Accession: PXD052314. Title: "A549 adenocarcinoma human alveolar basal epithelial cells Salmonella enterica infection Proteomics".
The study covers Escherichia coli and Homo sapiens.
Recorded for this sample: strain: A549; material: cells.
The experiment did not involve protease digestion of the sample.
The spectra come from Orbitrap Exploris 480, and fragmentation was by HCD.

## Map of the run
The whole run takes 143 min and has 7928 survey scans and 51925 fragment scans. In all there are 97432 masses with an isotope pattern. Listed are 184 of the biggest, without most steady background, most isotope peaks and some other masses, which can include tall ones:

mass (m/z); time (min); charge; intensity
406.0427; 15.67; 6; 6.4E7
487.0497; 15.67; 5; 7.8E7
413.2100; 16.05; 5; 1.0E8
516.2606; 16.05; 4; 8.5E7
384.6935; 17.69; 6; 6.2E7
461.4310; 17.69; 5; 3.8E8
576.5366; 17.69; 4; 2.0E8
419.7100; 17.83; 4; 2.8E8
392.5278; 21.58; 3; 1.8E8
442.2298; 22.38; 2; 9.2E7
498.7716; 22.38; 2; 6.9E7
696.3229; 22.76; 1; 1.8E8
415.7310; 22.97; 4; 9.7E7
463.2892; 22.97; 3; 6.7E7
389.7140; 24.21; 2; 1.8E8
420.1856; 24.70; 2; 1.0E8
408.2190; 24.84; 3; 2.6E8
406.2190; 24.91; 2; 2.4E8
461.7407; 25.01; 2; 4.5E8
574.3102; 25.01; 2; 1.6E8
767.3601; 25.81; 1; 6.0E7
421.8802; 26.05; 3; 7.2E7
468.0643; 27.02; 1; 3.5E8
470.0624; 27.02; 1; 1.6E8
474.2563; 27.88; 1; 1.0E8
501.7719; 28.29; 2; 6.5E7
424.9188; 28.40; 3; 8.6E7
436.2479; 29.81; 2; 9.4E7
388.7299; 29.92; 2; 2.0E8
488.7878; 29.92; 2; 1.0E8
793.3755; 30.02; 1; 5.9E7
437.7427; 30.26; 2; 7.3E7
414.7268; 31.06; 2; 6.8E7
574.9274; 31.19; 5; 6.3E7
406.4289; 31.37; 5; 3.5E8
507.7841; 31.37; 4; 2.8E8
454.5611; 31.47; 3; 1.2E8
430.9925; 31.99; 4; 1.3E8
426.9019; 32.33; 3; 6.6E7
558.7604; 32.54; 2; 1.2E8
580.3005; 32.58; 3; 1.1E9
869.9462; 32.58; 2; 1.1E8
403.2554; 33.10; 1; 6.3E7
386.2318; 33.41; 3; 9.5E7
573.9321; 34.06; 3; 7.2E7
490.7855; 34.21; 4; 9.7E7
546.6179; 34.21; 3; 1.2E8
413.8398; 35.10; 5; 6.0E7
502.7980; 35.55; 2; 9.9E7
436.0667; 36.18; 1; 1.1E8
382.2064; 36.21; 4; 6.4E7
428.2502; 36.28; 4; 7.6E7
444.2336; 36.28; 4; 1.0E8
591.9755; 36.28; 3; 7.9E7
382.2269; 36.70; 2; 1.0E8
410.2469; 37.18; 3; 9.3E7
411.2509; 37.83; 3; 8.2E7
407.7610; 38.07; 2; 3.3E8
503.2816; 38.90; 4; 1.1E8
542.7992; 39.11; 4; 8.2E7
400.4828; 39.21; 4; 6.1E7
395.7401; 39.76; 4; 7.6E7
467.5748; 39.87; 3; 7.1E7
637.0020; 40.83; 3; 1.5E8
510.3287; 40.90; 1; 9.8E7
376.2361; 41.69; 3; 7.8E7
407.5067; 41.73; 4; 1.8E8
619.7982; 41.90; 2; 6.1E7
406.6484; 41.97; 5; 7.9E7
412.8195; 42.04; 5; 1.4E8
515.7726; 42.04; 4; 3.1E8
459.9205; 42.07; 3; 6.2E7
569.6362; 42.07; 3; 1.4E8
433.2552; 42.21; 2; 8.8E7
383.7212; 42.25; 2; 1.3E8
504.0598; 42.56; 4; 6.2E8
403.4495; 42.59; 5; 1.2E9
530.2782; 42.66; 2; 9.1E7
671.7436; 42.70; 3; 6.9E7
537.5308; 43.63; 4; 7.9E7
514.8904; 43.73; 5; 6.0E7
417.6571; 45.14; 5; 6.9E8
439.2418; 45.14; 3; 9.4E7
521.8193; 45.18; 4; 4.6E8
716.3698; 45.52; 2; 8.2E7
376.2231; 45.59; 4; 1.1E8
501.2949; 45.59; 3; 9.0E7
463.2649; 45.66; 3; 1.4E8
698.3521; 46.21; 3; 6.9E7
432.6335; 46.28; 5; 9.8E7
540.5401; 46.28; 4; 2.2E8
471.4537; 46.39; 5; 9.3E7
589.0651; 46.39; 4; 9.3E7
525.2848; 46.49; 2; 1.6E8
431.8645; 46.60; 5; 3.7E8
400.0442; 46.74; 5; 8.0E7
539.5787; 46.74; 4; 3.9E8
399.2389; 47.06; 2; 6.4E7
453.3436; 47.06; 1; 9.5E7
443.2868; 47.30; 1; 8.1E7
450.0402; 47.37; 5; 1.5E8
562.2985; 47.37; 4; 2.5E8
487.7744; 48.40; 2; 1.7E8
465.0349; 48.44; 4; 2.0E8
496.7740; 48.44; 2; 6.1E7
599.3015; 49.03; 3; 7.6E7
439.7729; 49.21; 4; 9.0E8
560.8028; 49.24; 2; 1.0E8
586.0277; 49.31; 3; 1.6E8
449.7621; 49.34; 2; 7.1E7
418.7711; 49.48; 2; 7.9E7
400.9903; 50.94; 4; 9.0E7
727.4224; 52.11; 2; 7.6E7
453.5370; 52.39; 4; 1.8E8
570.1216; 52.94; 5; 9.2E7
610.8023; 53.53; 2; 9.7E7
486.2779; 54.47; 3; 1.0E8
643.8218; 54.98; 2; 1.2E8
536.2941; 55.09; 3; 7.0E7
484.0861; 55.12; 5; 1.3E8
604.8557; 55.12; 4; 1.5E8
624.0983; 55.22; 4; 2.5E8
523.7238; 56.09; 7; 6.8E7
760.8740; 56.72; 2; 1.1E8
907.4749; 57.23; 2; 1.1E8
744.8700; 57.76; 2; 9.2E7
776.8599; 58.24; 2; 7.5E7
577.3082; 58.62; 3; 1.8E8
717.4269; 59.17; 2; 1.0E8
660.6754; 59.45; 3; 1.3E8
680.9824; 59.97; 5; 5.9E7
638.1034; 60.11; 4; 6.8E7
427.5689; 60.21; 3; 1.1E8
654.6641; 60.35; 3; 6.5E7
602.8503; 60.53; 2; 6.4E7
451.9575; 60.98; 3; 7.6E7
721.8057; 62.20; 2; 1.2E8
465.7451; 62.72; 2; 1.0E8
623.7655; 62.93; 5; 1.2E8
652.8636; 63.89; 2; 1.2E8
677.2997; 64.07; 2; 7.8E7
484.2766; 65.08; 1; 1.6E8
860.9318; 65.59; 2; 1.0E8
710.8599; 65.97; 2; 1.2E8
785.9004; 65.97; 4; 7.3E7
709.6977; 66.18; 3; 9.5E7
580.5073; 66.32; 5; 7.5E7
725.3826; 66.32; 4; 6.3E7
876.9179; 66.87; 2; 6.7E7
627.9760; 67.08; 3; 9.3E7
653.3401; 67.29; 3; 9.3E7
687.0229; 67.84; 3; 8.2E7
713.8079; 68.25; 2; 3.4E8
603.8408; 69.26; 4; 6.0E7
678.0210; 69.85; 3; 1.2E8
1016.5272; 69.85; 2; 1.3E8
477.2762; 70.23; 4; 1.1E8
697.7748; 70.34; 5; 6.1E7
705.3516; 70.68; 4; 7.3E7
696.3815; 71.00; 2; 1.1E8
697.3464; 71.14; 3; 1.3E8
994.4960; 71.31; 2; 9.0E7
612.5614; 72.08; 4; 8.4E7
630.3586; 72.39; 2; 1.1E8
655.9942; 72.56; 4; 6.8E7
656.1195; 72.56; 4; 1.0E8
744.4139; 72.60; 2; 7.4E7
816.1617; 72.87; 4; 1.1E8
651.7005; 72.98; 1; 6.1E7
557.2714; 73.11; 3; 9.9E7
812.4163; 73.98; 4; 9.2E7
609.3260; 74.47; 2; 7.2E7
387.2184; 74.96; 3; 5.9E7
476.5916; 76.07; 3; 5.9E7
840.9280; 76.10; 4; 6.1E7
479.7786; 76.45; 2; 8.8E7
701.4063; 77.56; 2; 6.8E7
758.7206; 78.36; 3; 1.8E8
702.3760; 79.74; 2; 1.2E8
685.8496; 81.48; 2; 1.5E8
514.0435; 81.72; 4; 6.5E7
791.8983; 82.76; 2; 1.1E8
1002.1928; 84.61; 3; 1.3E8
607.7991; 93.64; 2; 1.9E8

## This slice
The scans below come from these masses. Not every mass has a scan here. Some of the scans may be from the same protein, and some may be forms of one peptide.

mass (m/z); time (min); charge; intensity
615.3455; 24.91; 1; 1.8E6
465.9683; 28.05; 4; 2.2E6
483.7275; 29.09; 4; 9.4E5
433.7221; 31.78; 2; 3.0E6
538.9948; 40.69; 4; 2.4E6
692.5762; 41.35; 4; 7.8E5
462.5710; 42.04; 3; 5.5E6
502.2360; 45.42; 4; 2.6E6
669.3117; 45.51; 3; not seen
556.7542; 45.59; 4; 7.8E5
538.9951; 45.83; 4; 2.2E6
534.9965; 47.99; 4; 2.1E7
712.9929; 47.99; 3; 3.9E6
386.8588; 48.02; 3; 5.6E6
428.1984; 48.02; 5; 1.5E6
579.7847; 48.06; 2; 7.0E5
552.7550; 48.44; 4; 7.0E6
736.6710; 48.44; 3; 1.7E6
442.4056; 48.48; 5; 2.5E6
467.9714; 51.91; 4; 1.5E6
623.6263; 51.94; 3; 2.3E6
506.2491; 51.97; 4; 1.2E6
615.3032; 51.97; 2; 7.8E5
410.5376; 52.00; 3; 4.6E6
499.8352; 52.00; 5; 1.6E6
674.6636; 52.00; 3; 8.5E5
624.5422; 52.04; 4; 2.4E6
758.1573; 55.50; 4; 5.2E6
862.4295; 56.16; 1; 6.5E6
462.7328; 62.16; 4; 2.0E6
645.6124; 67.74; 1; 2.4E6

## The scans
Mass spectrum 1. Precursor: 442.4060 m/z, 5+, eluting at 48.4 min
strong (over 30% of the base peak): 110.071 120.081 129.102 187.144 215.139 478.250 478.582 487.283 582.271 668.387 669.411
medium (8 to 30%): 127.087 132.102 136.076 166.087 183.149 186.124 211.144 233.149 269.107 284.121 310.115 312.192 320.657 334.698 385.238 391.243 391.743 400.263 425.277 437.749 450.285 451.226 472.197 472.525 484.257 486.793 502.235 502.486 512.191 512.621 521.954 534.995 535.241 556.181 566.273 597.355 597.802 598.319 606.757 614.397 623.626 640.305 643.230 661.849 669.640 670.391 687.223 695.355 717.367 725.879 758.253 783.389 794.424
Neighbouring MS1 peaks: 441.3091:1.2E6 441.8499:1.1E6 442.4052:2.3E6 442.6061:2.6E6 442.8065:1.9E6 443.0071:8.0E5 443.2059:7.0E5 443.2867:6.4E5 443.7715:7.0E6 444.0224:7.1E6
Fragment matches:
- 166.087: y1 +F
- 451.226: y3 +RE
- 582.271: y4 +M
- 695.355: y5 +I
- 794.424: y6 +V
- 597.802: y9++ +ERD
- 661.849: y10++ +K
- 725.879: y11++ +Q
- 484.257: y11+++
- 783.389: y12++ +D
- 566.273: y13+++ +M
- 623.626: y15+++ +GD
- 512.191: b5
- 643.230: b6 +M
- 758.253: b7 +D
- 472.197: b12+++
- 717.367: y11-NH3++
- 310.115: int HGD
- 110.071: imm(H)
- 120.081: imm(F)
Peptide call: AMHGDMDQKERDVIMREF, 0.99

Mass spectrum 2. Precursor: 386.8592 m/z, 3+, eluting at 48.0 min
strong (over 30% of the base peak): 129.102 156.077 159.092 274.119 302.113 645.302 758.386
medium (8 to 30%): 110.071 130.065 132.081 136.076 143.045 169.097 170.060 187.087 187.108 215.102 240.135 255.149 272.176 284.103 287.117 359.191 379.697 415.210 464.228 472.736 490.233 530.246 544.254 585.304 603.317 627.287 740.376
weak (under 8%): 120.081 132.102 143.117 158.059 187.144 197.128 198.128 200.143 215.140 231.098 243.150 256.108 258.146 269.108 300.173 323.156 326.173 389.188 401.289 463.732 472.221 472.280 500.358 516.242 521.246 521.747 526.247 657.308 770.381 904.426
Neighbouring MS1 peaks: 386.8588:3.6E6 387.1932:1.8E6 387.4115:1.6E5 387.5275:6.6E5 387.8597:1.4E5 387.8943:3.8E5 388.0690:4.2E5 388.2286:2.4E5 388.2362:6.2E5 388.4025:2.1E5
Fragment matches:
- 156.077: y1 +H
- 287.117: y2 +M
- 415.210: y3 +K
- 544.254: y4 +E
- 645.302: y5 +T
- 323.156: y5++
- 758.386: y6 +L
- 379.697: y6++
- 472.736: y7++ +W
- 530.246: y8++ +D
- 215.102: b2 +VD
- 269.108: y2-H2O
- 526.247: y4-H2O
- 627.287: y5-H2O
- 740.376: y6-H2O
- 463.732: y7-H2O++
- 464.228: y7-NH3++
- 521.246: y8-H2O++
- 187.108: a2
- 187.144: int LT-CO
- 197.128: int LT-H2O
- 215.140: int LT
- 231.098: int TE
- 240.135: int EK-H2O
- 258.146: int EK
- 272.176: int WL-CO
- 274.119: int DW-CO
- 300.173: int WL
- 302.113: int DW
- 359.191: int TEK
- 389.188: int EKM
- 472.280: int LTEK
- 490.233: int TEKM
- 516.242: int DWLT
- 110.071: imm(H)
- 159.092: imm(W)
- 521.747: y8-H2O++ 13C
Peptide call: VDWLTEKMH, 0.99

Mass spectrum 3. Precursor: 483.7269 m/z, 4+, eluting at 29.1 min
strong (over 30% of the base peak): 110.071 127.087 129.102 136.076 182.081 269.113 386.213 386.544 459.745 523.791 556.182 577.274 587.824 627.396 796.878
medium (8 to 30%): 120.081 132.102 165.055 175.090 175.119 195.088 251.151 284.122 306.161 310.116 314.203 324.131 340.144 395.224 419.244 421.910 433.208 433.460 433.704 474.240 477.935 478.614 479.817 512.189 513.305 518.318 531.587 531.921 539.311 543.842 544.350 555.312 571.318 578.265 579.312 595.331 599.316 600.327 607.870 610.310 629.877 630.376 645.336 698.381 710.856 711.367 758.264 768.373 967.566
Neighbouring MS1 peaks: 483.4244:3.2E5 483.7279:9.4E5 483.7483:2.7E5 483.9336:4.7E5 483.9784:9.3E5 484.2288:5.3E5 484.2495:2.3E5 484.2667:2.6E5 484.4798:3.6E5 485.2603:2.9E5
Relative to scan 1, this peptide measures about 276.12 Da lighter. The peaks in common include that scan's b5 and b7. Moved by the same mass, divided by the ion's charge: scan 1's y4 to 306.161 (y2 here), y5 to 419.244 (y3 here), y6 to 518.318 (y4 here), y9++ to 459.745 (y7++ here), y10++ to 523.791 (y8++ here).
Fragment matches:
- 175.119: y1 +R
- 306.161: y2 +M
- 419.244: y3 +I
- 518.318: y4 +V
- 395.224: y6++ +RD
- 459.745: y7++ +E
- 523.791: y8++ +K
- 587.824: y9++ +Q
- 645.336: y10++ +D
- 710.856: y11++ +M
- 474.240: y11+++
- 768.373: y12++ +D
- 796.878: y13++ +G
- 531.587: y13+++
- 577.274: y14+++ +H
- 433.208: y14++++
- 340.144: b3 +AMH
- 512.189: b5 +GD
- 758.264: b7 +MD
- 251.151: y4-NH3++
- 386.213: y6-H2O++
- 579.312: y9-NH3++
- 175.090: a2
- 195.088: int HG
- 310.116: int HGD
- 110.071: imm(H)
- 433.460: y14++++ 13C
- 531.921: y13+++ 13C
Peptide call: AMHGDMDQKERDVIMR, 0.99

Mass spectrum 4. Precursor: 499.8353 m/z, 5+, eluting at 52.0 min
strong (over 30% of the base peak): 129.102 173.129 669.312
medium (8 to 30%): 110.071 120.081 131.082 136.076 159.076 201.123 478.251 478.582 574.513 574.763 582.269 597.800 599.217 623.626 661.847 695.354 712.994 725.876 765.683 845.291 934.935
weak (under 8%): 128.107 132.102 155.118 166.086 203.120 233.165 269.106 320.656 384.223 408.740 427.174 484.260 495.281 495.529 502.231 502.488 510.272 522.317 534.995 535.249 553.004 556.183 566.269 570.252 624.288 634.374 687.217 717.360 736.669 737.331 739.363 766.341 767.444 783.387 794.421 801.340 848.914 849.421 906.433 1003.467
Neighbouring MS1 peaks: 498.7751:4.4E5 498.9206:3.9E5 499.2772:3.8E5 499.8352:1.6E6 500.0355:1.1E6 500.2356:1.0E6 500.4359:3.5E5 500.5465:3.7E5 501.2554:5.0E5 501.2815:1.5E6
Against scan 1, this peptide measures about 287.15 Da heavier. The peaks in common include scan 1's y6, y9++, y10++, y11++, y11+++, y12++, y13+++ and y15+++.
Fragment matches:
- 166.086: y1 +F
- 582.269: y4 +MRE
- 695.354: y5 +I
- 794.421: y6 +V
- 597.800: y9++ +ERD
- 661.847: y10++ +K
- 725.876: y11++ +Q
- 484.260: y11+++
- 783.387: y12++ +D
- 848.914: y13++ +M
- 566.269: y13+++
- 906.433: y14++ +D
- 934.935: y15++ +G
- 623.626: y15+++
- 1003.467: y16++ +H
- 669.312: y16+++
- 712.994: y17+++ +M
- 736.669: y18+++ +A
- 765.683: y19+++ +S
- 201.123: b2 +TV
- 717.360: y11-NH3++
- 173.129: a2
- 131.082: int SA-CO
- 159.076: int SA
- 269.106: int MH
- 427.174: int SAMH
- 110.071: imm(H)
- 120.081: imm(F)
- 849.421: y13++ 13C
Peptide call: TVSAMHGDMDQKERDVIMREF, 0.99

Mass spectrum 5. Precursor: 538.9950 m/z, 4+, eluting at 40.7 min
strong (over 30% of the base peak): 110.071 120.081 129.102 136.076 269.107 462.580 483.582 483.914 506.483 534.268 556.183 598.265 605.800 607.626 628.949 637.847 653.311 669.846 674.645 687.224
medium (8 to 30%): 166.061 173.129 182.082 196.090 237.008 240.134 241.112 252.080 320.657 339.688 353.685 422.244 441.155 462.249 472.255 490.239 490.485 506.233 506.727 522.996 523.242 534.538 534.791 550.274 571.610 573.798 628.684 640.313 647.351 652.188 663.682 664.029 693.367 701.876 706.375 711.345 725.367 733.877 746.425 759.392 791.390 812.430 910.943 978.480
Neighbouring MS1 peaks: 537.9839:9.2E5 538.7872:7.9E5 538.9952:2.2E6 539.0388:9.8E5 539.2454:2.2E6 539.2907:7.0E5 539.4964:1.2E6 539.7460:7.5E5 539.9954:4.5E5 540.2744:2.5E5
Fragment matches:
- 598.265: y4
- 711.345: y5 +I
- 605.800: y9++
- 669.846: y10++ +K
- 733.877: y11++ +Q
- 791.390: y12++ +D
- 571.610: y13+++ +M
- 674.645: y16+++ +HGD
- 506.233: y16++++
- 269.107: b2 +MH
- 441.155: b4 +GD
- 687.224: b6 +MD
- 534.268: y4-CH4SO
- 647.351: y5-CH4SO
- 746.425: y6-CH4SO
- 573.798: y9-CH4SO++
- 637.847: y10-CH4SO++
- 701.876: y11-CH4SO++
- 725.367: y11-NH3++
- 759.392: y12-CH4SO++
- 241.112: a2
- 522.996: parent-CH4SO++++
- 110.071: imm(H)
- 120.081: imm(F)
- 506.483: y16++++ 13C
- 523.242: parent-CH4SO++++ 13C
Peptide call: MHGDMDQKERDVIM(ox)REF, 0.99

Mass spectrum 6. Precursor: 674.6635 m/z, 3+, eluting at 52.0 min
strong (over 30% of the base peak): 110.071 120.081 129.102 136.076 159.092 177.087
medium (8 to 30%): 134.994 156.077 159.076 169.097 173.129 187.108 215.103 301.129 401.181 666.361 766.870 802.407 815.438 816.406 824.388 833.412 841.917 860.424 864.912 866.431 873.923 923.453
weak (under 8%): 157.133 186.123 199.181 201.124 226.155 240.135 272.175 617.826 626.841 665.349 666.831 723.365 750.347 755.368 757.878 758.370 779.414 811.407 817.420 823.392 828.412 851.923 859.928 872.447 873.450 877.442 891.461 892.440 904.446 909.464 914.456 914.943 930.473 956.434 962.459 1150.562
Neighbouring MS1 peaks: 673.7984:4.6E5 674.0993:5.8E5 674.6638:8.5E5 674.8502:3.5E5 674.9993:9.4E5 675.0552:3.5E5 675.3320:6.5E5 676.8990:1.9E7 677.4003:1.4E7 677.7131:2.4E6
Compared with scan 2, this peptide measures about 863.41 Da heavier. Shared peaks include that scan's b2. Moved by the same mass, divided by the ion's charge: that scan's y6++ to 811.407 (y14++ here), y7++ to 904.446 (y15++ here).
Fragment matches:
- 177.087: y2 +SA
- 866.431: y8
- 811.407: y14++
- 904.446: y15++ +W
- 215.103: b2 +VD
- 401.181: b3 +W
- 872.447: b7
- 823.392: b13++
- 873.923: b14++ +T
- 923.453: b15++ +V
- 159.076: y2-H2O
- 802.407: y14-H2O++
- 864.912: b14-H2O++
- 914.456: b15-H2O++
- 914.943: b15-NH3++
- 187.108: a2
- 173.129: int TV-CO
- 201.124: int TV
- 110.071: imm(H)
- 120.081: imm(F)
- 159.092: imm(W)
- 873.450: b7 13C
Peptide call: VDWLTEKM(ox)HARDFTVSA, 0.90

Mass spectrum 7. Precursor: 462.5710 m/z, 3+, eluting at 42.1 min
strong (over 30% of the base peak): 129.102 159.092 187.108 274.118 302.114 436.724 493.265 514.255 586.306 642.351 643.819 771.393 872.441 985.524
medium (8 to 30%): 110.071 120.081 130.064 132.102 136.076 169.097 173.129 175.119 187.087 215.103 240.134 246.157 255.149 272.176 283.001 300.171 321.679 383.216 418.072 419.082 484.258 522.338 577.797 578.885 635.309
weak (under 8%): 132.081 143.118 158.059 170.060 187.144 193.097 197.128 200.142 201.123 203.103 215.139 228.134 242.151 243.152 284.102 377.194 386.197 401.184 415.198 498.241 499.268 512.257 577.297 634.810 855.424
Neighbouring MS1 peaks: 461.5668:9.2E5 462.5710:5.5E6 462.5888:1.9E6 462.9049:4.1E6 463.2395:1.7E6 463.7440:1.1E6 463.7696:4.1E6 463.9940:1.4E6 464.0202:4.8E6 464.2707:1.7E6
Against scan 2, the neutral mass is about 227.14 Da heavier. The peaks in common include scan 2's b2. Shifted by that mass: scan 2's y1 to 383.216 (y3 here), y2 to 514.255 (y4 here), y3 to 642.351 (y5 here), y4 to 771.393 (y6 here), y6 to 985.524 (y8 here).
Fragment matches:
- 175.119: y1 +R
- 246.157: y2 +A
- 383.216: y3 +H
- 514.255: y4 +M
- 642.351: y5 +K
- 321.679: y5++
- 771.393: y6 +E
- 386.197: y6++
- 985.524: y8 +LT
- 493.265: y8++
- 586.306: y9++ +W
- 643.819: y10++ +D
- 215.103: b2 +VD
- 401.184: b3 +W
- 436.724: b7++
- 377.194: y6-H2O++
- 484.258: y8-H2O++
- 577.297: y9-H2O++
- 577.797: y9-NH3++
- 634.810: y10-H2O++
- 635.309: y10-NH3++
- 855.424: b7-NH3
- 187.108: a2
- 187.144: int LT-CO
- 197.128: int LT-H2O
- 215.139: int LT
- 272.176: int WL-CO
- 274.118: int DW-CO
- 300.171: int WL
- 302.114: int DW
- 415.198: int DWL
- 110.071: imm(H)
- 159.092: imm(W)
Peptide call: VDWLTEKMHAR, 0.99

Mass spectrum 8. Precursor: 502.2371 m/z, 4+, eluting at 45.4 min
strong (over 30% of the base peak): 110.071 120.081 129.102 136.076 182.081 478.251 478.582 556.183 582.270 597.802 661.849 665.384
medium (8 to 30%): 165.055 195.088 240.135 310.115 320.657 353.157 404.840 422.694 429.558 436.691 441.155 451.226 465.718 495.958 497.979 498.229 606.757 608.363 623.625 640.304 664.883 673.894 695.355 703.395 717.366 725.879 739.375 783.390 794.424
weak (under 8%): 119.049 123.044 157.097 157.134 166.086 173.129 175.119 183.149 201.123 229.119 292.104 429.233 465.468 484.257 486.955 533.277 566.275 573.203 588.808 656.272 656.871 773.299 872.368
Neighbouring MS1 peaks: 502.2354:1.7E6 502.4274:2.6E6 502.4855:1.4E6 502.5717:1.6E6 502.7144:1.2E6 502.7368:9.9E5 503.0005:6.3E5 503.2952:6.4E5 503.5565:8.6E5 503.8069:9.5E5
Relative to scan 1, the neutral mass is about 202.07 Da lighter. Recurring here: scan 1's y6, y9++, y10++, y11++, y11+++, y12++, y13+++ and y15+++. Shifted by that mass, divided by the ion's charge: scan 1's b5 to 310.115 (b3 here), b6 to 441.155 (b4 here), b7 to 556.183 (b5 here), b12+++ to 404.840 (b10+++ here).
Fragment matches:
- 166.086: y1 +F
- 451.226: y3 +RE
- 582.270: y4 +M
- 695.355: y5 +I
- 794.424: y6 +V
- 533.277: y8++ +RD
- 597.802: y9++ +E
- 661.849: y10++ +K
- 725.879: y11++ +Q
- 484.257: y11+++
- 783.390: y12++ +D
- 566.275: y13+++ +M
- 623.625: y15+++ +GD
- 195.088: b2 +HG
- 310.115: b3 +D
- 441.155: b4 +M
- 556.183: b5 +D
- 606.757: b10++
- 404.840: b10+++
- 717.366: y11-NH3++
- 292.104: b3-H2O
- 497.979: parent-NH3++++
- 110.071: imm(H)
- 120.081: imm(F)
- 498.229: parent-NH3++++ 13C
Peptide call: HGDMDQKERDVIMREF, 0.99

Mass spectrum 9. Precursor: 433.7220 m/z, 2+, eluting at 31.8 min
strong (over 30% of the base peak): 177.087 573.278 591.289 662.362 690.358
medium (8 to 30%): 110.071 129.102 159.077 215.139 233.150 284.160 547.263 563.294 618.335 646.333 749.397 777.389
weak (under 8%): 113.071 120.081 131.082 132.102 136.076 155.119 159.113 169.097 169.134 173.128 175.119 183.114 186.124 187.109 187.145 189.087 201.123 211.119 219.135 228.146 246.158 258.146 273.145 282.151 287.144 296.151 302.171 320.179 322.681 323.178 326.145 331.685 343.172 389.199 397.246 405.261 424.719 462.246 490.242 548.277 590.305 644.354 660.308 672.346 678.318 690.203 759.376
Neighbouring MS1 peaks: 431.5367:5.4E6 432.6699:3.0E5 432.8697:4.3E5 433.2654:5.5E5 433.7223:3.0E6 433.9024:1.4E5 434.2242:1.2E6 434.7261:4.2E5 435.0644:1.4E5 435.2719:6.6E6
Fragment matches:
- 177.087: y2 +SA
- 228.146: b2 +AR
- 343.172: b3 +D
- 490.242: b4 +F
- 591.289: b5 +T
- 296.151: b5++
- 690.358: b6 +V
- 777.389: b7 +S
- 389.199: b7++
- 159.077: y2-H2O
- 258.146: y3-H2O
- 211.119: b2-NH3
- 326.145: b3-NH3
- 573.278: b5-H2O
- 287.144: b5-H2O++
- 672.346: b6-H2O
- 759.376: b7-H2O
- 462.246: a4
- 563.294: a5
- 662.362: a6
- 749.397: a7
- 424.719: parent-H2O++
- 159.113: int VS-CO
- 169.097: int VS-H2O
- 173.128: int TV-CO
- 183.114: int TV-H2O
- 187.109: int VS
- 201.123: int TV
- 120.081: imm(F)
Peptide call: ARDFTVSA, 0.90

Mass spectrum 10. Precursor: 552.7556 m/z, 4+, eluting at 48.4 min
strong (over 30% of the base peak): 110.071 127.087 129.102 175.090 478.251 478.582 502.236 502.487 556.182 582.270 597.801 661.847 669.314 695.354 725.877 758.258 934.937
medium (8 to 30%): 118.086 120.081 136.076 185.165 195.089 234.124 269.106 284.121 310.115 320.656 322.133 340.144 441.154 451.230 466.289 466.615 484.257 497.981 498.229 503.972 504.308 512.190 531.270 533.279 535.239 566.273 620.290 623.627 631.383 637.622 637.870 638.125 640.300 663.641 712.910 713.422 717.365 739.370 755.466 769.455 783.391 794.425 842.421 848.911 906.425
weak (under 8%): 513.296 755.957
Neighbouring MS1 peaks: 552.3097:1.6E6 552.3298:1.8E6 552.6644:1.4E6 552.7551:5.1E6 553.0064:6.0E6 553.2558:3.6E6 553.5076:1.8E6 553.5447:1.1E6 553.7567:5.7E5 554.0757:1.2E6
Same neutral mass as scan 1, in a different charge state and at about the same time. Recurring here: that scan's y6, y9++, y10++, y11++, y11+++, y12++, y13+++ and y15+++.
Fragment matches:
- 451.230: y3 +REF
- 582.270: y4 +M
- 695.354: y5 +I
- 794.425: y6 +V
- 533.279: y8++ +RD
- 597.801: y9++ +E
- 661.847: y10++ +K
- 725.877: y11++ +Q
- 484.257: y11+++
- 783.391: y12++ +D
- 848.911: y13++ +M
- 566.273: y13+++
- 906.425: y14++ +D
- 934.937: y15++ +G
- 623.627: y15+++
- 669.314: y16+++ +H
- 502.236: y16++++
- 340.144: b3 +AMH
- 512.190: b5 +GD
- 758.258: b7 +MD
- 717.365: y11-NH3++
- 322.133: b3-H2O
- 175.090: a2
- 195.089: int HG
- 269.106: int MH
- 310.115: int HGD
- 441.154: int MHGD
- 110.071: imm(H)
- 120.081: imm(F)
- 502.487: y16++++ 13C
Peptide call: AMHGDMDQKERDVIMREF, 0.99

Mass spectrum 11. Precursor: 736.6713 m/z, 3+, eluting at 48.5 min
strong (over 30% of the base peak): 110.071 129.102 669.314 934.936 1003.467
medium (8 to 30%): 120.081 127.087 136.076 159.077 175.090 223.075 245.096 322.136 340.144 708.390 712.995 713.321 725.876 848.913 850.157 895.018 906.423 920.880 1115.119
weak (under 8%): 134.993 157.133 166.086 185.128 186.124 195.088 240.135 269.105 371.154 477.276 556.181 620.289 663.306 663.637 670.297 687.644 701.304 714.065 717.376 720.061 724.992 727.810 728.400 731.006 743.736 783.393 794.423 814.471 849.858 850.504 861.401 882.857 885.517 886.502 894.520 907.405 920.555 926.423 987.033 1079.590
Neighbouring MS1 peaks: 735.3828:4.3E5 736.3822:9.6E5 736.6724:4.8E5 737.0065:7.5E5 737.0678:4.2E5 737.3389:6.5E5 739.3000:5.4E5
The same neutral mass as scan 10, at another charge and at about the same time. The peaks in common include that scan's b3, y6, y11++, y12++, y13++, y14++, y15++ and y16+++.
Fragment matches:
- 166.086: y1 +F
- 794.423: y6
- 725.876: y11++
- 783.393: y12++ +D
- 848.913: y13++ +M
- 906.423: y14++ +D
- 934.936: y15++ +G
- 1003.467: y16++ +H
- 669.314: y16+++
- 712.995: y17+++ +M
- 340.144: b3 +AMH
- 926.423: y15-NH3++
- 322.136: b3-H2O
- 175.090: a2
- 195.088: int HG
- 269.105: int MH
- 110.071: imm(H)
- 120.081: imm(F)
Peptide call: AMHGDMDQKERDVIMREF, 0.90

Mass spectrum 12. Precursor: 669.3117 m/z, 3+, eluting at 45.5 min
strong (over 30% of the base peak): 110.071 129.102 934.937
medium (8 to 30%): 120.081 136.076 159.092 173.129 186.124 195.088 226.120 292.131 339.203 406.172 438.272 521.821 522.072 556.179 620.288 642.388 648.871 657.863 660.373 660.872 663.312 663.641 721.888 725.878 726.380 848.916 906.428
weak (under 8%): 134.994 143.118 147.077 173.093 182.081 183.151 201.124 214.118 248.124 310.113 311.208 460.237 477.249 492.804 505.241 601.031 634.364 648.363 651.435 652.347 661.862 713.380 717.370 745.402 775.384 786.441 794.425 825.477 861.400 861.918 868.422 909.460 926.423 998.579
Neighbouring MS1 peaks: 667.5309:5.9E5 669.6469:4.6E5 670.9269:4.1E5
Same neutral mass as scan 8, at another charge and at about the same time. The peaks in common include scan 8's b2, b3, b5, y6 and y11++.
Fragment matches:
- 226.120: y3++ +REF
- 794.425: y6 +VIM
- 909.460: y7 +D
- 725.878: y11++
- 848.916: y13++ +MD
- 906.428: y14++ +D
- 934.937: y15++ +G
- 195.088: b2 +HG
- 310.113: b3 +D
- 556.179: b5 +MD
- 717.370: y11-NH3++
- 926.423: y15-NH3++
- 663.312: parent-H2O+++
- 663.641: parent-NH3+++
- 110.071: imm(H)
- 120.081: imm(F)
- 726.380: y11++ 13C
Peptide call: HGDMDQKERDVIMREF, 0.90

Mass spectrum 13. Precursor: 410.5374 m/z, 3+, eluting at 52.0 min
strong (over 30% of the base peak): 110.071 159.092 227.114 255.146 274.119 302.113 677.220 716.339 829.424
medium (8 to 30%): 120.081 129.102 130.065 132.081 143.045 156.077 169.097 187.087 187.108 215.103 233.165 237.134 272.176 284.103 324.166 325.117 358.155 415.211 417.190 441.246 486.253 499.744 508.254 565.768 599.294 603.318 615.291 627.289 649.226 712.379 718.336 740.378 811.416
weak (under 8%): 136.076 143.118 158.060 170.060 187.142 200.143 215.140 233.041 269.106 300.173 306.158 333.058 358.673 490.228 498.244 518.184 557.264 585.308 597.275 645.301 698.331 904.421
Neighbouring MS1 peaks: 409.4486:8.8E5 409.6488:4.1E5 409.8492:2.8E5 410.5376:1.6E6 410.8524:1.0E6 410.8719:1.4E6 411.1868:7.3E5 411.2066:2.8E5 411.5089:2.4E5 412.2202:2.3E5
Compared with scan 2, this peptide measures about 71.03 Da heavier. Shared peaks include scan 2's b2. Shifted by that mass: that scan's y1 to 227.114 (y2 here), y2 to 358.155 (y3 here), y3 to 486.253 (y4 here), y4 to 615.291 (y5 here), y5 to 716.339 (y6 here).
Fragment matches:
- 227.114: y2 +HA
- 358.155: y3 +M
- 486.253: y4 +K
- 615.291: y5 +E
- 716.339: y6 +T
- 358.673: y6++
- 829.424: y7 +L
- 415.211: y7++
- 508.254: y8++ +W
- 565.768: y9++ +D
- 215.103: b2 +VD
- 597.275: y5-H2O
- 698.331: y6-H2O
- 811.416: y7-H2O
- 499.744: y8-NH3++
- 187.108: a2
- 187.142: int LT-CO
- 215.140: int LT
- 269.106: int MH
- 272.176: int WL-CO
- 274.119: int DW-CO
- 300.173: int WL
- 302.113: int DW
- 110.071: imm(H)
- 159.092: imm(W)
Peptide call: VDWLTEKMHA, 0.99

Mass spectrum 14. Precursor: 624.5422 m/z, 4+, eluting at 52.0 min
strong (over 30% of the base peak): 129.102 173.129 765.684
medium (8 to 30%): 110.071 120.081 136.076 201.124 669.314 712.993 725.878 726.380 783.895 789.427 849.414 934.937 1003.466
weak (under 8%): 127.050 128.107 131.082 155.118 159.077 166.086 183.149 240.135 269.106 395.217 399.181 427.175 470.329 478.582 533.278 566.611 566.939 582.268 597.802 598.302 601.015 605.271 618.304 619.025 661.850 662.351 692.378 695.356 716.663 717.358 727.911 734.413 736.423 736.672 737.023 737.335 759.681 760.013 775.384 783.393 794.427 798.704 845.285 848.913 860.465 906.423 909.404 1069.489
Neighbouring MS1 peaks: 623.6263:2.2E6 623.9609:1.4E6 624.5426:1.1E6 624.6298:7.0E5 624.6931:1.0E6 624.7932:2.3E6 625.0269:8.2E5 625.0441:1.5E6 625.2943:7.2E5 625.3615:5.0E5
The same neutral mass as scan 4, at another charge and at about the same time. Shared peaks include that scan's y13++, y14++, y15++, y16++, y16+++, y17+++, y18+++ and y19+++.
Fragment matches:
- 166.086: y1 +F
- 582.268: y4 +MRE
- 695.356: y5 +I
- 794.427: y6 +V
- 533.278: y8++ +RD
- 597.802: y9++ +E
- 661.850: y10++ +K
- 725.878: y11++ +Q
- 783.393: y12++ +D
- 848.913: y13++ +M
- 906.423: y14++ +D
- 934.937: y15++ +G
- 1003.466: y16++ +H
- 669.314: y16+++
- 712.993: y17+++ +M
- 736.672: y18+++ +A
- 765.684: y19+++ +S
- 798.704: y20+++ +V
- 201.124: b2 +TV
- 717.358: y11-NH3++
- 173.129: a2
- 131.082: int SA-CO
- 159.077: int SA
- 269.106: int MH
- 427.175: int SAMH
- 110.071: imm(H)
- 120.081: imm(F)
- 598.302: y9++ 13C
- 662.351: y10++ 13C
- 726.380: y11++ 13C
- 849.414: y13++ 13C
Peptide call: TVSAMHGDMDQKERDVIMREF, 0.99

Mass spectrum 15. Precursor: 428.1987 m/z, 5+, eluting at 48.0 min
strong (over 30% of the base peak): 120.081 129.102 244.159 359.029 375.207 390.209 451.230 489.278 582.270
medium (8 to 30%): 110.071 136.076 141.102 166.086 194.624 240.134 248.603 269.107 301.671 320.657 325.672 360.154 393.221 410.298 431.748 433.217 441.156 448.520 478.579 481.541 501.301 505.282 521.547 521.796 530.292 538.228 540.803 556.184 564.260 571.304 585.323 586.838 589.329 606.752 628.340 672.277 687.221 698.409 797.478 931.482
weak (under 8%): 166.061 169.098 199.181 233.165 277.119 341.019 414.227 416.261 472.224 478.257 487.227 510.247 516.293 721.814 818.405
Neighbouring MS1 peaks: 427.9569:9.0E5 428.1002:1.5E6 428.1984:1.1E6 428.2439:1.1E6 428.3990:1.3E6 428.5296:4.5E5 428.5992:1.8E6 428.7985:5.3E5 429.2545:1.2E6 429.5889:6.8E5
Against scan 5, the neutral mass is about 15.99 Da lighter. The peaks in common include scan 5's b2, b4 and b6. Shifted by that mass: scan 5's y4 to 582.270.
Fragment matches:
- 166.086: y1 +F
- 451.230: y3 +RE
- 582.270: y4 +M
- 269.107: b2 +MH
- 441.156: b4 +GD
- 687.221: b6 +MD
- 672.277: b11++
- 448.520: b11+++
- 721.814: b12++ +V
- 481.541: b12+++
- 277.119: y2-H2O
- 433.217: y3-H2O
- 564.260: y4-H2O
- 110.071: imm(H)
- 120.081: imm(F)
Peptide call: MHGDMDQKERDVIMREF, 0.99

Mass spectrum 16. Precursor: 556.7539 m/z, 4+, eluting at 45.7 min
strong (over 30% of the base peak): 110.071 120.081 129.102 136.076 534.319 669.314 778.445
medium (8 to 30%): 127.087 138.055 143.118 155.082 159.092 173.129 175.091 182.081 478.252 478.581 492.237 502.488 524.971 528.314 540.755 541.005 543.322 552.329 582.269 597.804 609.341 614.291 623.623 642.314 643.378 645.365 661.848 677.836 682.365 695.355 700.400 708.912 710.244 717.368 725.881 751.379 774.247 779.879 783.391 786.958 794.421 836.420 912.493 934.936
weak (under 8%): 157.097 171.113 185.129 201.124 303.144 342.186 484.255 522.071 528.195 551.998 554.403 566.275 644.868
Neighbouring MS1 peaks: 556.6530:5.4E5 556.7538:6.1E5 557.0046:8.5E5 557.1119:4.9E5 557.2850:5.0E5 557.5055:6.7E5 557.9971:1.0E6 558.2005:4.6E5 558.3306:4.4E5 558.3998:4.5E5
Relative to scan 1, the neutral mass is about 15.99 Da heavier. Shared peaks include scan 1's y6, y9++, y10++, y11++, y11+++, y12++, y13+++ and y15+++. Shifted by that mass: that scan's b5 to 528.195, b7 to 774.247.
Fragment matches:
- 582.269: y4
- 695.355: y5 +I
- 794.421: y6 +V
- 597.804: y9++ +ERD
- 661.848: y10++ +K
- 725.881: y11++ +Q
- 484.255: y11+++
- 783.391: y12++ +D
- 566.275: y13+++ +M
- 934.936: y15++ +GD
- 623.623: y15+++
- 669.314: y16+++ +H
- 528.195: b5
- 774.247: b7 +MD
- 717.368: y11-NH3++
- 155.082: b2-CH4SO
- 540.755: parent-CH4SO++++
- 110.071: imm(H)
- 120.081: imm(F)
- 541.005: parent-CH4SO++++ 13C
Peptide call: AM(ox)HGDMDQKERDVIMREF, 0.95

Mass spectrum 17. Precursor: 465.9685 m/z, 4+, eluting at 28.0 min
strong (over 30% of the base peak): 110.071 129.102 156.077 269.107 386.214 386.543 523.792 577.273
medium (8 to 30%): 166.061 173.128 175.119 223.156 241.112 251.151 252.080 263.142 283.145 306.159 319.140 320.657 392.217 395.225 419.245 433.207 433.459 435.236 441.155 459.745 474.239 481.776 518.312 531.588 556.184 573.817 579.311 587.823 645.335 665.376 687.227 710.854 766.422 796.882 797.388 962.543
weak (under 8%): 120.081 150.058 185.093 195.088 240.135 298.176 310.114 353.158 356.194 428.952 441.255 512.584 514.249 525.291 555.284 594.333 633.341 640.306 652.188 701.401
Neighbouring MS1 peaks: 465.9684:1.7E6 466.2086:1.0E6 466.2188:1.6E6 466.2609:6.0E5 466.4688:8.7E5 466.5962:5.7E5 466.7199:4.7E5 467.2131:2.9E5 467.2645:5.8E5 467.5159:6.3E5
Against scan 3, this peptide measures about 71.03 Da lighter. Recurring here: that scan's y9++, y10++, y11++, y11+++, y13++, y13+++, y14+++ and y14++++. Shifted by that mass: scan 3's b3 to 269.107 (b2 here), b5 to 441.155 (b4 here), b7 to 687.227 (b6 here).
Fragment matches:
- 175.119: y1 +R
- 306.159: y2 +M
- 419.245: y3 +I
- 518.312: y4 +V
- 633.341: y5 +D
- 395.225: y6++ +R
- 459.745: y7++ +E
- 523.792: y8++ +K
- 587.823: y9++ +Q
- 392.217: y9+++
- 645.335: y10++ +D
- 710.854: y11++ +M
- 474.239: y11+++
- 512.584: y12+++ +D
- 796.882: y13++ +G
- 531.588: y13+++
- 577.273: y14+++ +H
- 433.207: y14++++
- 269.107: b2 +MH
- 441.155: b4 +GD
- 687.227: b6 +MD
- 251.151: y4-NH3++
- 386.214: y6-H2O++
- 579.311: y9-NH3++
- 241.112: a2
- 195.088: int HG
- 310.114: int HGD
- 110.071: imm(H)
- 433.459: y14++++ 13C
- 797.388: y13++ 13C
Peptide call: MHGDMDQKERDVIMR, 0.99

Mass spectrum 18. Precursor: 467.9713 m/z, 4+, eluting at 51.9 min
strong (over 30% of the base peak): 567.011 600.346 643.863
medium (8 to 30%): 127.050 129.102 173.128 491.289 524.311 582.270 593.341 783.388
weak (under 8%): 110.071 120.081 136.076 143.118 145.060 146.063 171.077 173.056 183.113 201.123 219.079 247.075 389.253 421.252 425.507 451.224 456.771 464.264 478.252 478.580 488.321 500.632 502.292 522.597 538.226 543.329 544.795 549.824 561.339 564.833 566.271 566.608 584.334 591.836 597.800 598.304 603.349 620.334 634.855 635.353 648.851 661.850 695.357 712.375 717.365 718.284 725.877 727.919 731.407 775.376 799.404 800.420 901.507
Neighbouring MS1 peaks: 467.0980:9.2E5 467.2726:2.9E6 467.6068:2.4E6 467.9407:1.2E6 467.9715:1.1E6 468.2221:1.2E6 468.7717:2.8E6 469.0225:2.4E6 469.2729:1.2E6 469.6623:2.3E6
Compared with scan 8, this peptide measures about 137.06 Da lighter. The peaks in common include that scan's y3, y4, y5, y9++, y10++, y11++, y12++ and y13+++. Shifted by that mass, divided by the ion's charge: that scan's b3 to 173.056 (b2 here), b10++ to 538.226 (b9++ here).
Fragment matches:
- 451.224: y3 +REF
- 582.270: y4 +M
- 695.357: y5 +I
- 597.800: y9++
- 661.850: y10++ +K
- 725.877: y11++ +Q
- 783.388: y12++ +D
- 522.597: y12+++
- 566.271: y13+++ +M
- 173.056: b2 +GD
- 538.226: b9++
- 717.365: y11-NH3++
- 145.060: a2
- 120.081: imm(F)
- 566.608: y13+++ 13C
- 598.304: y9++ 13C
Peptide call: GDMDQKERDVIMREF, 0.90

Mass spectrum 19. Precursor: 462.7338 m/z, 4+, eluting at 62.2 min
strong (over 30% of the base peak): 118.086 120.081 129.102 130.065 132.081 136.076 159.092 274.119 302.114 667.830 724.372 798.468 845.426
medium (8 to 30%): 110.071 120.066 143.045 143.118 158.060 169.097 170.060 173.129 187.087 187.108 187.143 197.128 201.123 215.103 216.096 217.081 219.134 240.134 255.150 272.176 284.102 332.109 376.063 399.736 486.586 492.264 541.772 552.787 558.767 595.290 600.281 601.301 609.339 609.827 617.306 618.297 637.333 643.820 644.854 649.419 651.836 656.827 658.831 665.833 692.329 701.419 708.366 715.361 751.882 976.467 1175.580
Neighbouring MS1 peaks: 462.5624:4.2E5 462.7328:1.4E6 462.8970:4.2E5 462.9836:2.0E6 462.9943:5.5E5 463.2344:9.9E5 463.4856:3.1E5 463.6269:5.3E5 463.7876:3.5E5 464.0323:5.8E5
Relative to scan 7, the neutral mass is about 462.21 Da heavier. Recurring here: scan 7's b2. Moved by the same mass, divided by the ion's charge: scan 7's y1 to 637.333 (y5 here), y2 to 708.366 (y6 here), y3 to 845.426 (y7 here), y4 to 976.467 (y8 here), y5++ to 552.787 (y9++ here).
Fragment matches:
- 118.086: y1 +V
- 219.134: y2 +T
- 637.333: y5 +RDF
- 708.366: y6 +A
- 845.426: y7 +H
- 976.467: y8 +M
- 552.787: y9++ +K
- 617.306: y10++ +E
- 667.830: y11++ +T
- 724.372: y12++ +L
- 215.103: b2 +VD
- 201.123: y2-H2O
- 658.831: y11-H2O++
- 715.361: y12-H2O++
- 187.108: a2
- 110.071: imm(H)
- 120.081: imm(F)
- 159.092: imm(W)
Peptide call: VDWLTEKMHARDFTV, 0.99

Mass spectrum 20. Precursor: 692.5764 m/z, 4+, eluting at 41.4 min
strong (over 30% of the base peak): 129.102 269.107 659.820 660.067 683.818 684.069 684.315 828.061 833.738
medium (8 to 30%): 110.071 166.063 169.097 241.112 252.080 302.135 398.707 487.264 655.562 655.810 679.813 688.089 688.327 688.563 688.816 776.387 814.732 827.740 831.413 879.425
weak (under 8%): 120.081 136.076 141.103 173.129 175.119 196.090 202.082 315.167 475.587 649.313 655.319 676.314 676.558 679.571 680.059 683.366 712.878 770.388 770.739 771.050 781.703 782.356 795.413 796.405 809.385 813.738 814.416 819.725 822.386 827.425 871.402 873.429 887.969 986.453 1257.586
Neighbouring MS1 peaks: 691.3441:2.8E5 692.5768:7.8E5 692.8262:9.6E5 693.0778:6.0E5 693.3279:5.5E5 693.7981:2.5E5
Compared with scan 17, the neutral mass is about 906.43 Da heavier. Recurring here: scan 17's b2 and y1. Moved by the same mass, divided by the ion's charge: scan 17's y11+++ to 776.387 (y19+++ here), y12+++ to 814.732 (y20+++ here), y13+++ to 833.738 (y21+++ here), y14+++ to 879.425 (y22+++ here), y14++++ to 659.820 (y22++++ here).
Fragment matches:
- 175.119: y1 +R
- 796.405: y7
- 398.707: y7++
- 712.878: y12++
- 475.587: y12+++
- 770.388: y13++ +D
- 776.387: y19+++
- 814.732: y20+++ +D
- 833.738: y21+++ +G
- 879.425: y22+++ +H
- 659.820: y22++++
- 269.107: b2 +MH
- 986.453: b16++
- 241.112: a2
- 688.327: parent-NH3++++
- 110.071: imm(H)
- 120.081: imm(F)
- 660.067: y22++++ 13C
Peptide call: MHGDMDQKERDVIMREFRSGSSR, 0.90

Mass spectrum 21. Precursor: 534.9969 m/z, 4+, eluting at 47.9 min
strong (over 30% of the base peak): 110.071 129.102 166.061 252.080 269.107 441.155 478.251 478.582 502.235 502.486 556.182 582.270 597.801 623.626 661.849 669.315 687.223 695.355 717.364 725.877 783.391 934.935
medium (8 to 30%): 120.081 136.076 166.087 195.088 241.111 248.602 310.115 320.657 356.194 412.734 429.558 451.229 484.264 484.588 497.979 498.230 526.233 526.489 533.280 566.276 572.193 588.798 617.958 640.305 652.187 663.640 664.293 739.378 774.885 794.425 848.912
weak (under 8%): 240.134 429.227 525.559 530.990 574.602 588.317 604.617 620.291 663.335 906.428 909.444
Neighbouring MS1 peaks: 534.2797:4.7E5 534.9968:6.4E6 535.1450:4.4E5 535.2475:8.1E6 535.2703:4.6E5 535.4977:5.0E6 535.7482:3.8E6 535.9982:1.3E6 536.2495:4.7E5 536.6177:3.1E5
The same neutral mass as scan 15, in a different charge state and at about the same time. Recurring here: that scan's b2, b4, b6, y1, y3 and y4.
Fragment matches:
- 166.087: y1 +F
- 451.229: y3 +RE
- 582.270: y4 +M
- 695.355: y5 +I
- 794.425: y6 +V
- 909.444: y7 +D
- 533.280: y8++ +R
- 597.801: y9++ +E
- 661.849: y10++ +K
- 725.877: y11++ +Q
- 783.391: y12++ +D
- 848.912: y13++ +M
- 566.276: y13+++
- 906.428: y14++ +D
- 604.617: y14+++
- 934.935: y15++ +G
- 623.626: y15+++
- 669.315: y16+++ +H
- 502.235: y16++++
- 269.107: b2 +MH
- 441.155: b4 +GD
- 572.193: b5 +M
- 687.223: b6 +D
- 588.798: y9-H2O++
- 717.364: y11-NH3++
- 774.885: y12-NH3++
- 241.111: a2
- 195.088: int HG
- 310.115: int HGD
- 110.071: imm(H)
- 120.081: imm(F)
- 502.486: y16++++ 13C
Peptide call: MHGDMDQKERDVIMREF, 0.99

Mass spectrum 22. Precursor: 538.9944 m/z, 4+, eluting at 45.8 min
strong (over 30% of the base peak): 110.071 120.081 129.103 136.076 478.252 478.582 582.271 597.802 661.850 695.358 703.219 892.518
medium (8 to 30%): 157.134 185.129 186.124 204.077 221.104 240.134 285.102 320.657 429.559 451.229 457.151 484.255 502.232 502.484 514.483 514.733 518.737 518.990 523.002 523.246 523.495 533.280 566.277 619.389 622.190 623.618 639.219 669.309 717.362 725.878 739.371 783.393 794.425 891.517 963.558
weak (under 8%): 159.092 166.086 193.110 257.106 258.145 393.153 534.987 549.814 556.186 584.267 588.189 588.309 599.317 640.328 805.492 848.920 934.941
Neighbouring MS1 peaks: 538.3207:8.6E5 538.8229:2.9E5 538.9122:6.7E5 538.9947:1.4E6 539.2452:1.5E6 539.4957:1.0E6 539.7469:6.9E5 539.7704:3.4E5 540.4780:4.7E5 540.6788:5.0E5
Against scan 21, this peptide measures about 15.99 Da heavier. The peaks in common include that scan's y9++, y10++, y11++, y12++, y13++, y13+++, y15++ and y16+++. Moved by the same mass: that scan's b2 to 285.102, b4 to 457.151, b5 to 588.189, b6 to 703.219.
Fragment matches:
- 166.086: y1 +F
- 451.229: y3 +RE
- 582.271: y4 +M
- 695.358: y5 +I
- 794.425: y6 +V
- 533.280: y8++ +RD
- 597.802: y9++ +E
- 661.850: y10++ +K
- 725.878: y11++ +Q
- 484.255: y11+++
- 783.393: y12++ +D
- 848.920: y13++ +M
- 566.277: y13+++
- 934.941: y15++ +GD
- 669.309: y16+++ +H
- 285.102: b2 +M(ox)H
- 457.151: b4 +GD
- 588.189: b5 +M
- 703.219: b6 +D
- 717.362: y11-NH3++
- 221.104: b2-CH4SO
- 393.153: b4-CH4SO
- 639.219: b6-CH4SO
- 257.106: a2
- 240.134: int KE-H2O
- 258.145: int KE
- 110.071: imm(H)
- 120.081: imm(F)
Peptide call: M(ox)HGDMDQKERDVIMREF, 0.99

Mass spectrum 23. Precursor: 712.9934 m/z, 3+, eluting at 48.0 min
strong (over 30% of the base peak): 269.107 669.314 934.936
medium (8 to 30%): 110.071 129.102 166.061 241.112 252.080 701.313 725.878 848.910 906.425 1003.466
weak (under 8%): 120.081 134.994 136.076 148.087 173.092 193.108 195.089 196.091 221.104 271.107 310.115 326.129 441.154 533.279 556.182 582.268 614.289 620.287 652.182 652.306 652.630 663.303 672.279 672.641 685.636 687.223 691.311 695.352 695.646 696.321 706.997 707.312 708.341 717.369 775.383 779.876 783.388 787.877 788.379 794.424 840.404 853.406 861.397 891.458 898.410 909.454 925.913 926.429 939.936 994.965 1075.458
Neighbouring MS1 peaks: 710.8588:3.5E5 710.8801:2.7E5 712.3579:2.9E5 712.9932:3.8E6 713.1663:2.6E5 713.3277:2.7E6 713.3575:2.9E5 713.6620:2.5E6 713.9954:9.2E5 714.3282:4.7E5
The same neutral mass as scan 21, in a different charge state and at about the same time. Shared peaks include that scan's y7, y8++, y11++, y12++, y13++, y14++, y15++ and y16+++.
Fragment matches:
- 582.268: y4
- 695.352: y5 +I
- 794.424: y6 +V
- 909.454: y7 +D
- 533.279: y8++ +R
- 725.878: y11++ +QKE
- 783.388: y12++ +D
- 848.910: y13++ +M
- 906.425: y14++ +D
- 934.936: y15++ +G
- 1003.466: y16++ +H
- 669.314: y16+++
- 269.107: b2 +MH
- 326.129: b3 +G
- 441.154: b4 +D
- 687.223: b6 +MD
- 672.279: b11++
- 717.369: y11-NH3++
- 840.404: y13-NH3++
- 926.429: y15-NH3++
- 241.112: a2
- 707.312: parent-NH3+++
- 195.089: int HG
- 310.115: int HGD
- 110.071: imm(H)
- 120.081: imm(F)
Peptide call: MHGDMDQKERDVIMREF, 0.99

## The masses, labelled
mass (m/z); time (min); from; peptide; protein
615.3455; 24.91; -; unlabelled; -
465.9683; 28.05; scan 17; MHGDMDQKERDVIMR; EIF4A1
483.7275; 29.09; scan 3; AMHGDMDQKERDVIMR; EIF4A1
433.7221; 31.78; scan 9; ARDFTVSA; EIF4A1 (or a close relative)
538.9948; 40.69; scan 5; MHGDMDQKERDVIM(ox)REF; EIF4A1
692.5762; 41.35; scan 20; MHGDMDQKERDVIMREFRSGSSR; EIF4A1
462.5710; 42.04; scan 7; VDWLTEKMHAR; EIF4A1 (or a close relative)
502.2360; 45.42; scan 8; HGDMDQKERDVIMREF; EIF4A1 (or a close relative)
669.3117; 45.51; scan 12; HGDMDQKERDVIMREF; EIF4A1 (or a close relative)
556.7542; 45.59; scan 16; AM(ox)HGDMDQKERDVIMREF; EIF4A1
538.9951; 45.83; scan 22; M(ox)HGDMDQKERDVIMREF; EIF4A1
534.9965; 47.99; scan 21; MHGDMDQKERDVIMREF; EIF4A1
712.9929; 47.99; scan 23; MHGDMDQKERDVIMREF; EIF4A1
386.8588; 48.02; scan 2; VDWLTEKMH; EIF4A1 (or a close relative)
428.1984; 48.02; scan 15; MHGDMDQKERDVIMREF; EIF4A1
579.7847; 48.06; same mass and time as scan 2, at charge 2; VDWLTEKMH; EIF4A1 (or a close relative)
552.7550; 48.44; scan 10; AMHGDMDQKERDVIMREF; EIF4A1
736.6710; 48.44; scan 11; AMHGDMDQKERDVIMREF; EIF4A1
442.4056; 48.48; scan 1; AMHGDMDQKERDVIMREF; EIF4A1
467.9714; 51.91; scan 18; GDMDQKERDVIMREF; EIF4A1 (or a close relative)
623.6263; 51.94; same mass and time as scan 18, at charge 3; GDMDQKERDVIMREF; EIF4A1 (or a close relative)
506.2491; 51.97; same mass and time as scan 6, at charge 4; VDWLTEKM(ox)HARDFTVSA; EIF4A1 (or a close relative)
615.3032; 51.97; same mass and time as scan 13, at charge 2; VDWLTEKMHA; EIF4A1 (or a close relative)
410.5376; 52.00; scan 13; VDWLTEKMHA; EIF4A1 (or a close relative)
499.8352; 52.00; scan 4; TVSAMHGDMDQKERDVIMREF; EIF4A1
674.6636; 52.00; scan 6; VDWLTEKM(ox)HARDFTVSA; EIF4A1 (or a close relative)
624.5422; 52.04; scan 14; TVSAMHGDMDQKERDVIMREF; EIF4A1
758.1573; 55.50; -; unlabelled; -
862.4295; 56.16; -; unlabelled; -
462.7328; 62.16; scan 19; VDWLTEKMHARDFTV; EIF4A1 (or a close relative)
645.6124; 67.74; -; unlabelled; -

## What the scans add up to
- Scans 1, 2, 3, 4, 5, 6, 7, 8, 9, 10, 11, 12, 13, 14, 15, 16, 17, 18, 19, 20, 21, 22 and 23: 14 peptides of Eukaryotic initiation factor 4A-I (EIF4A1, P60842). These scans cover residues 285-324 of its 406 residues. 8 of the peptides could also come from a close relative.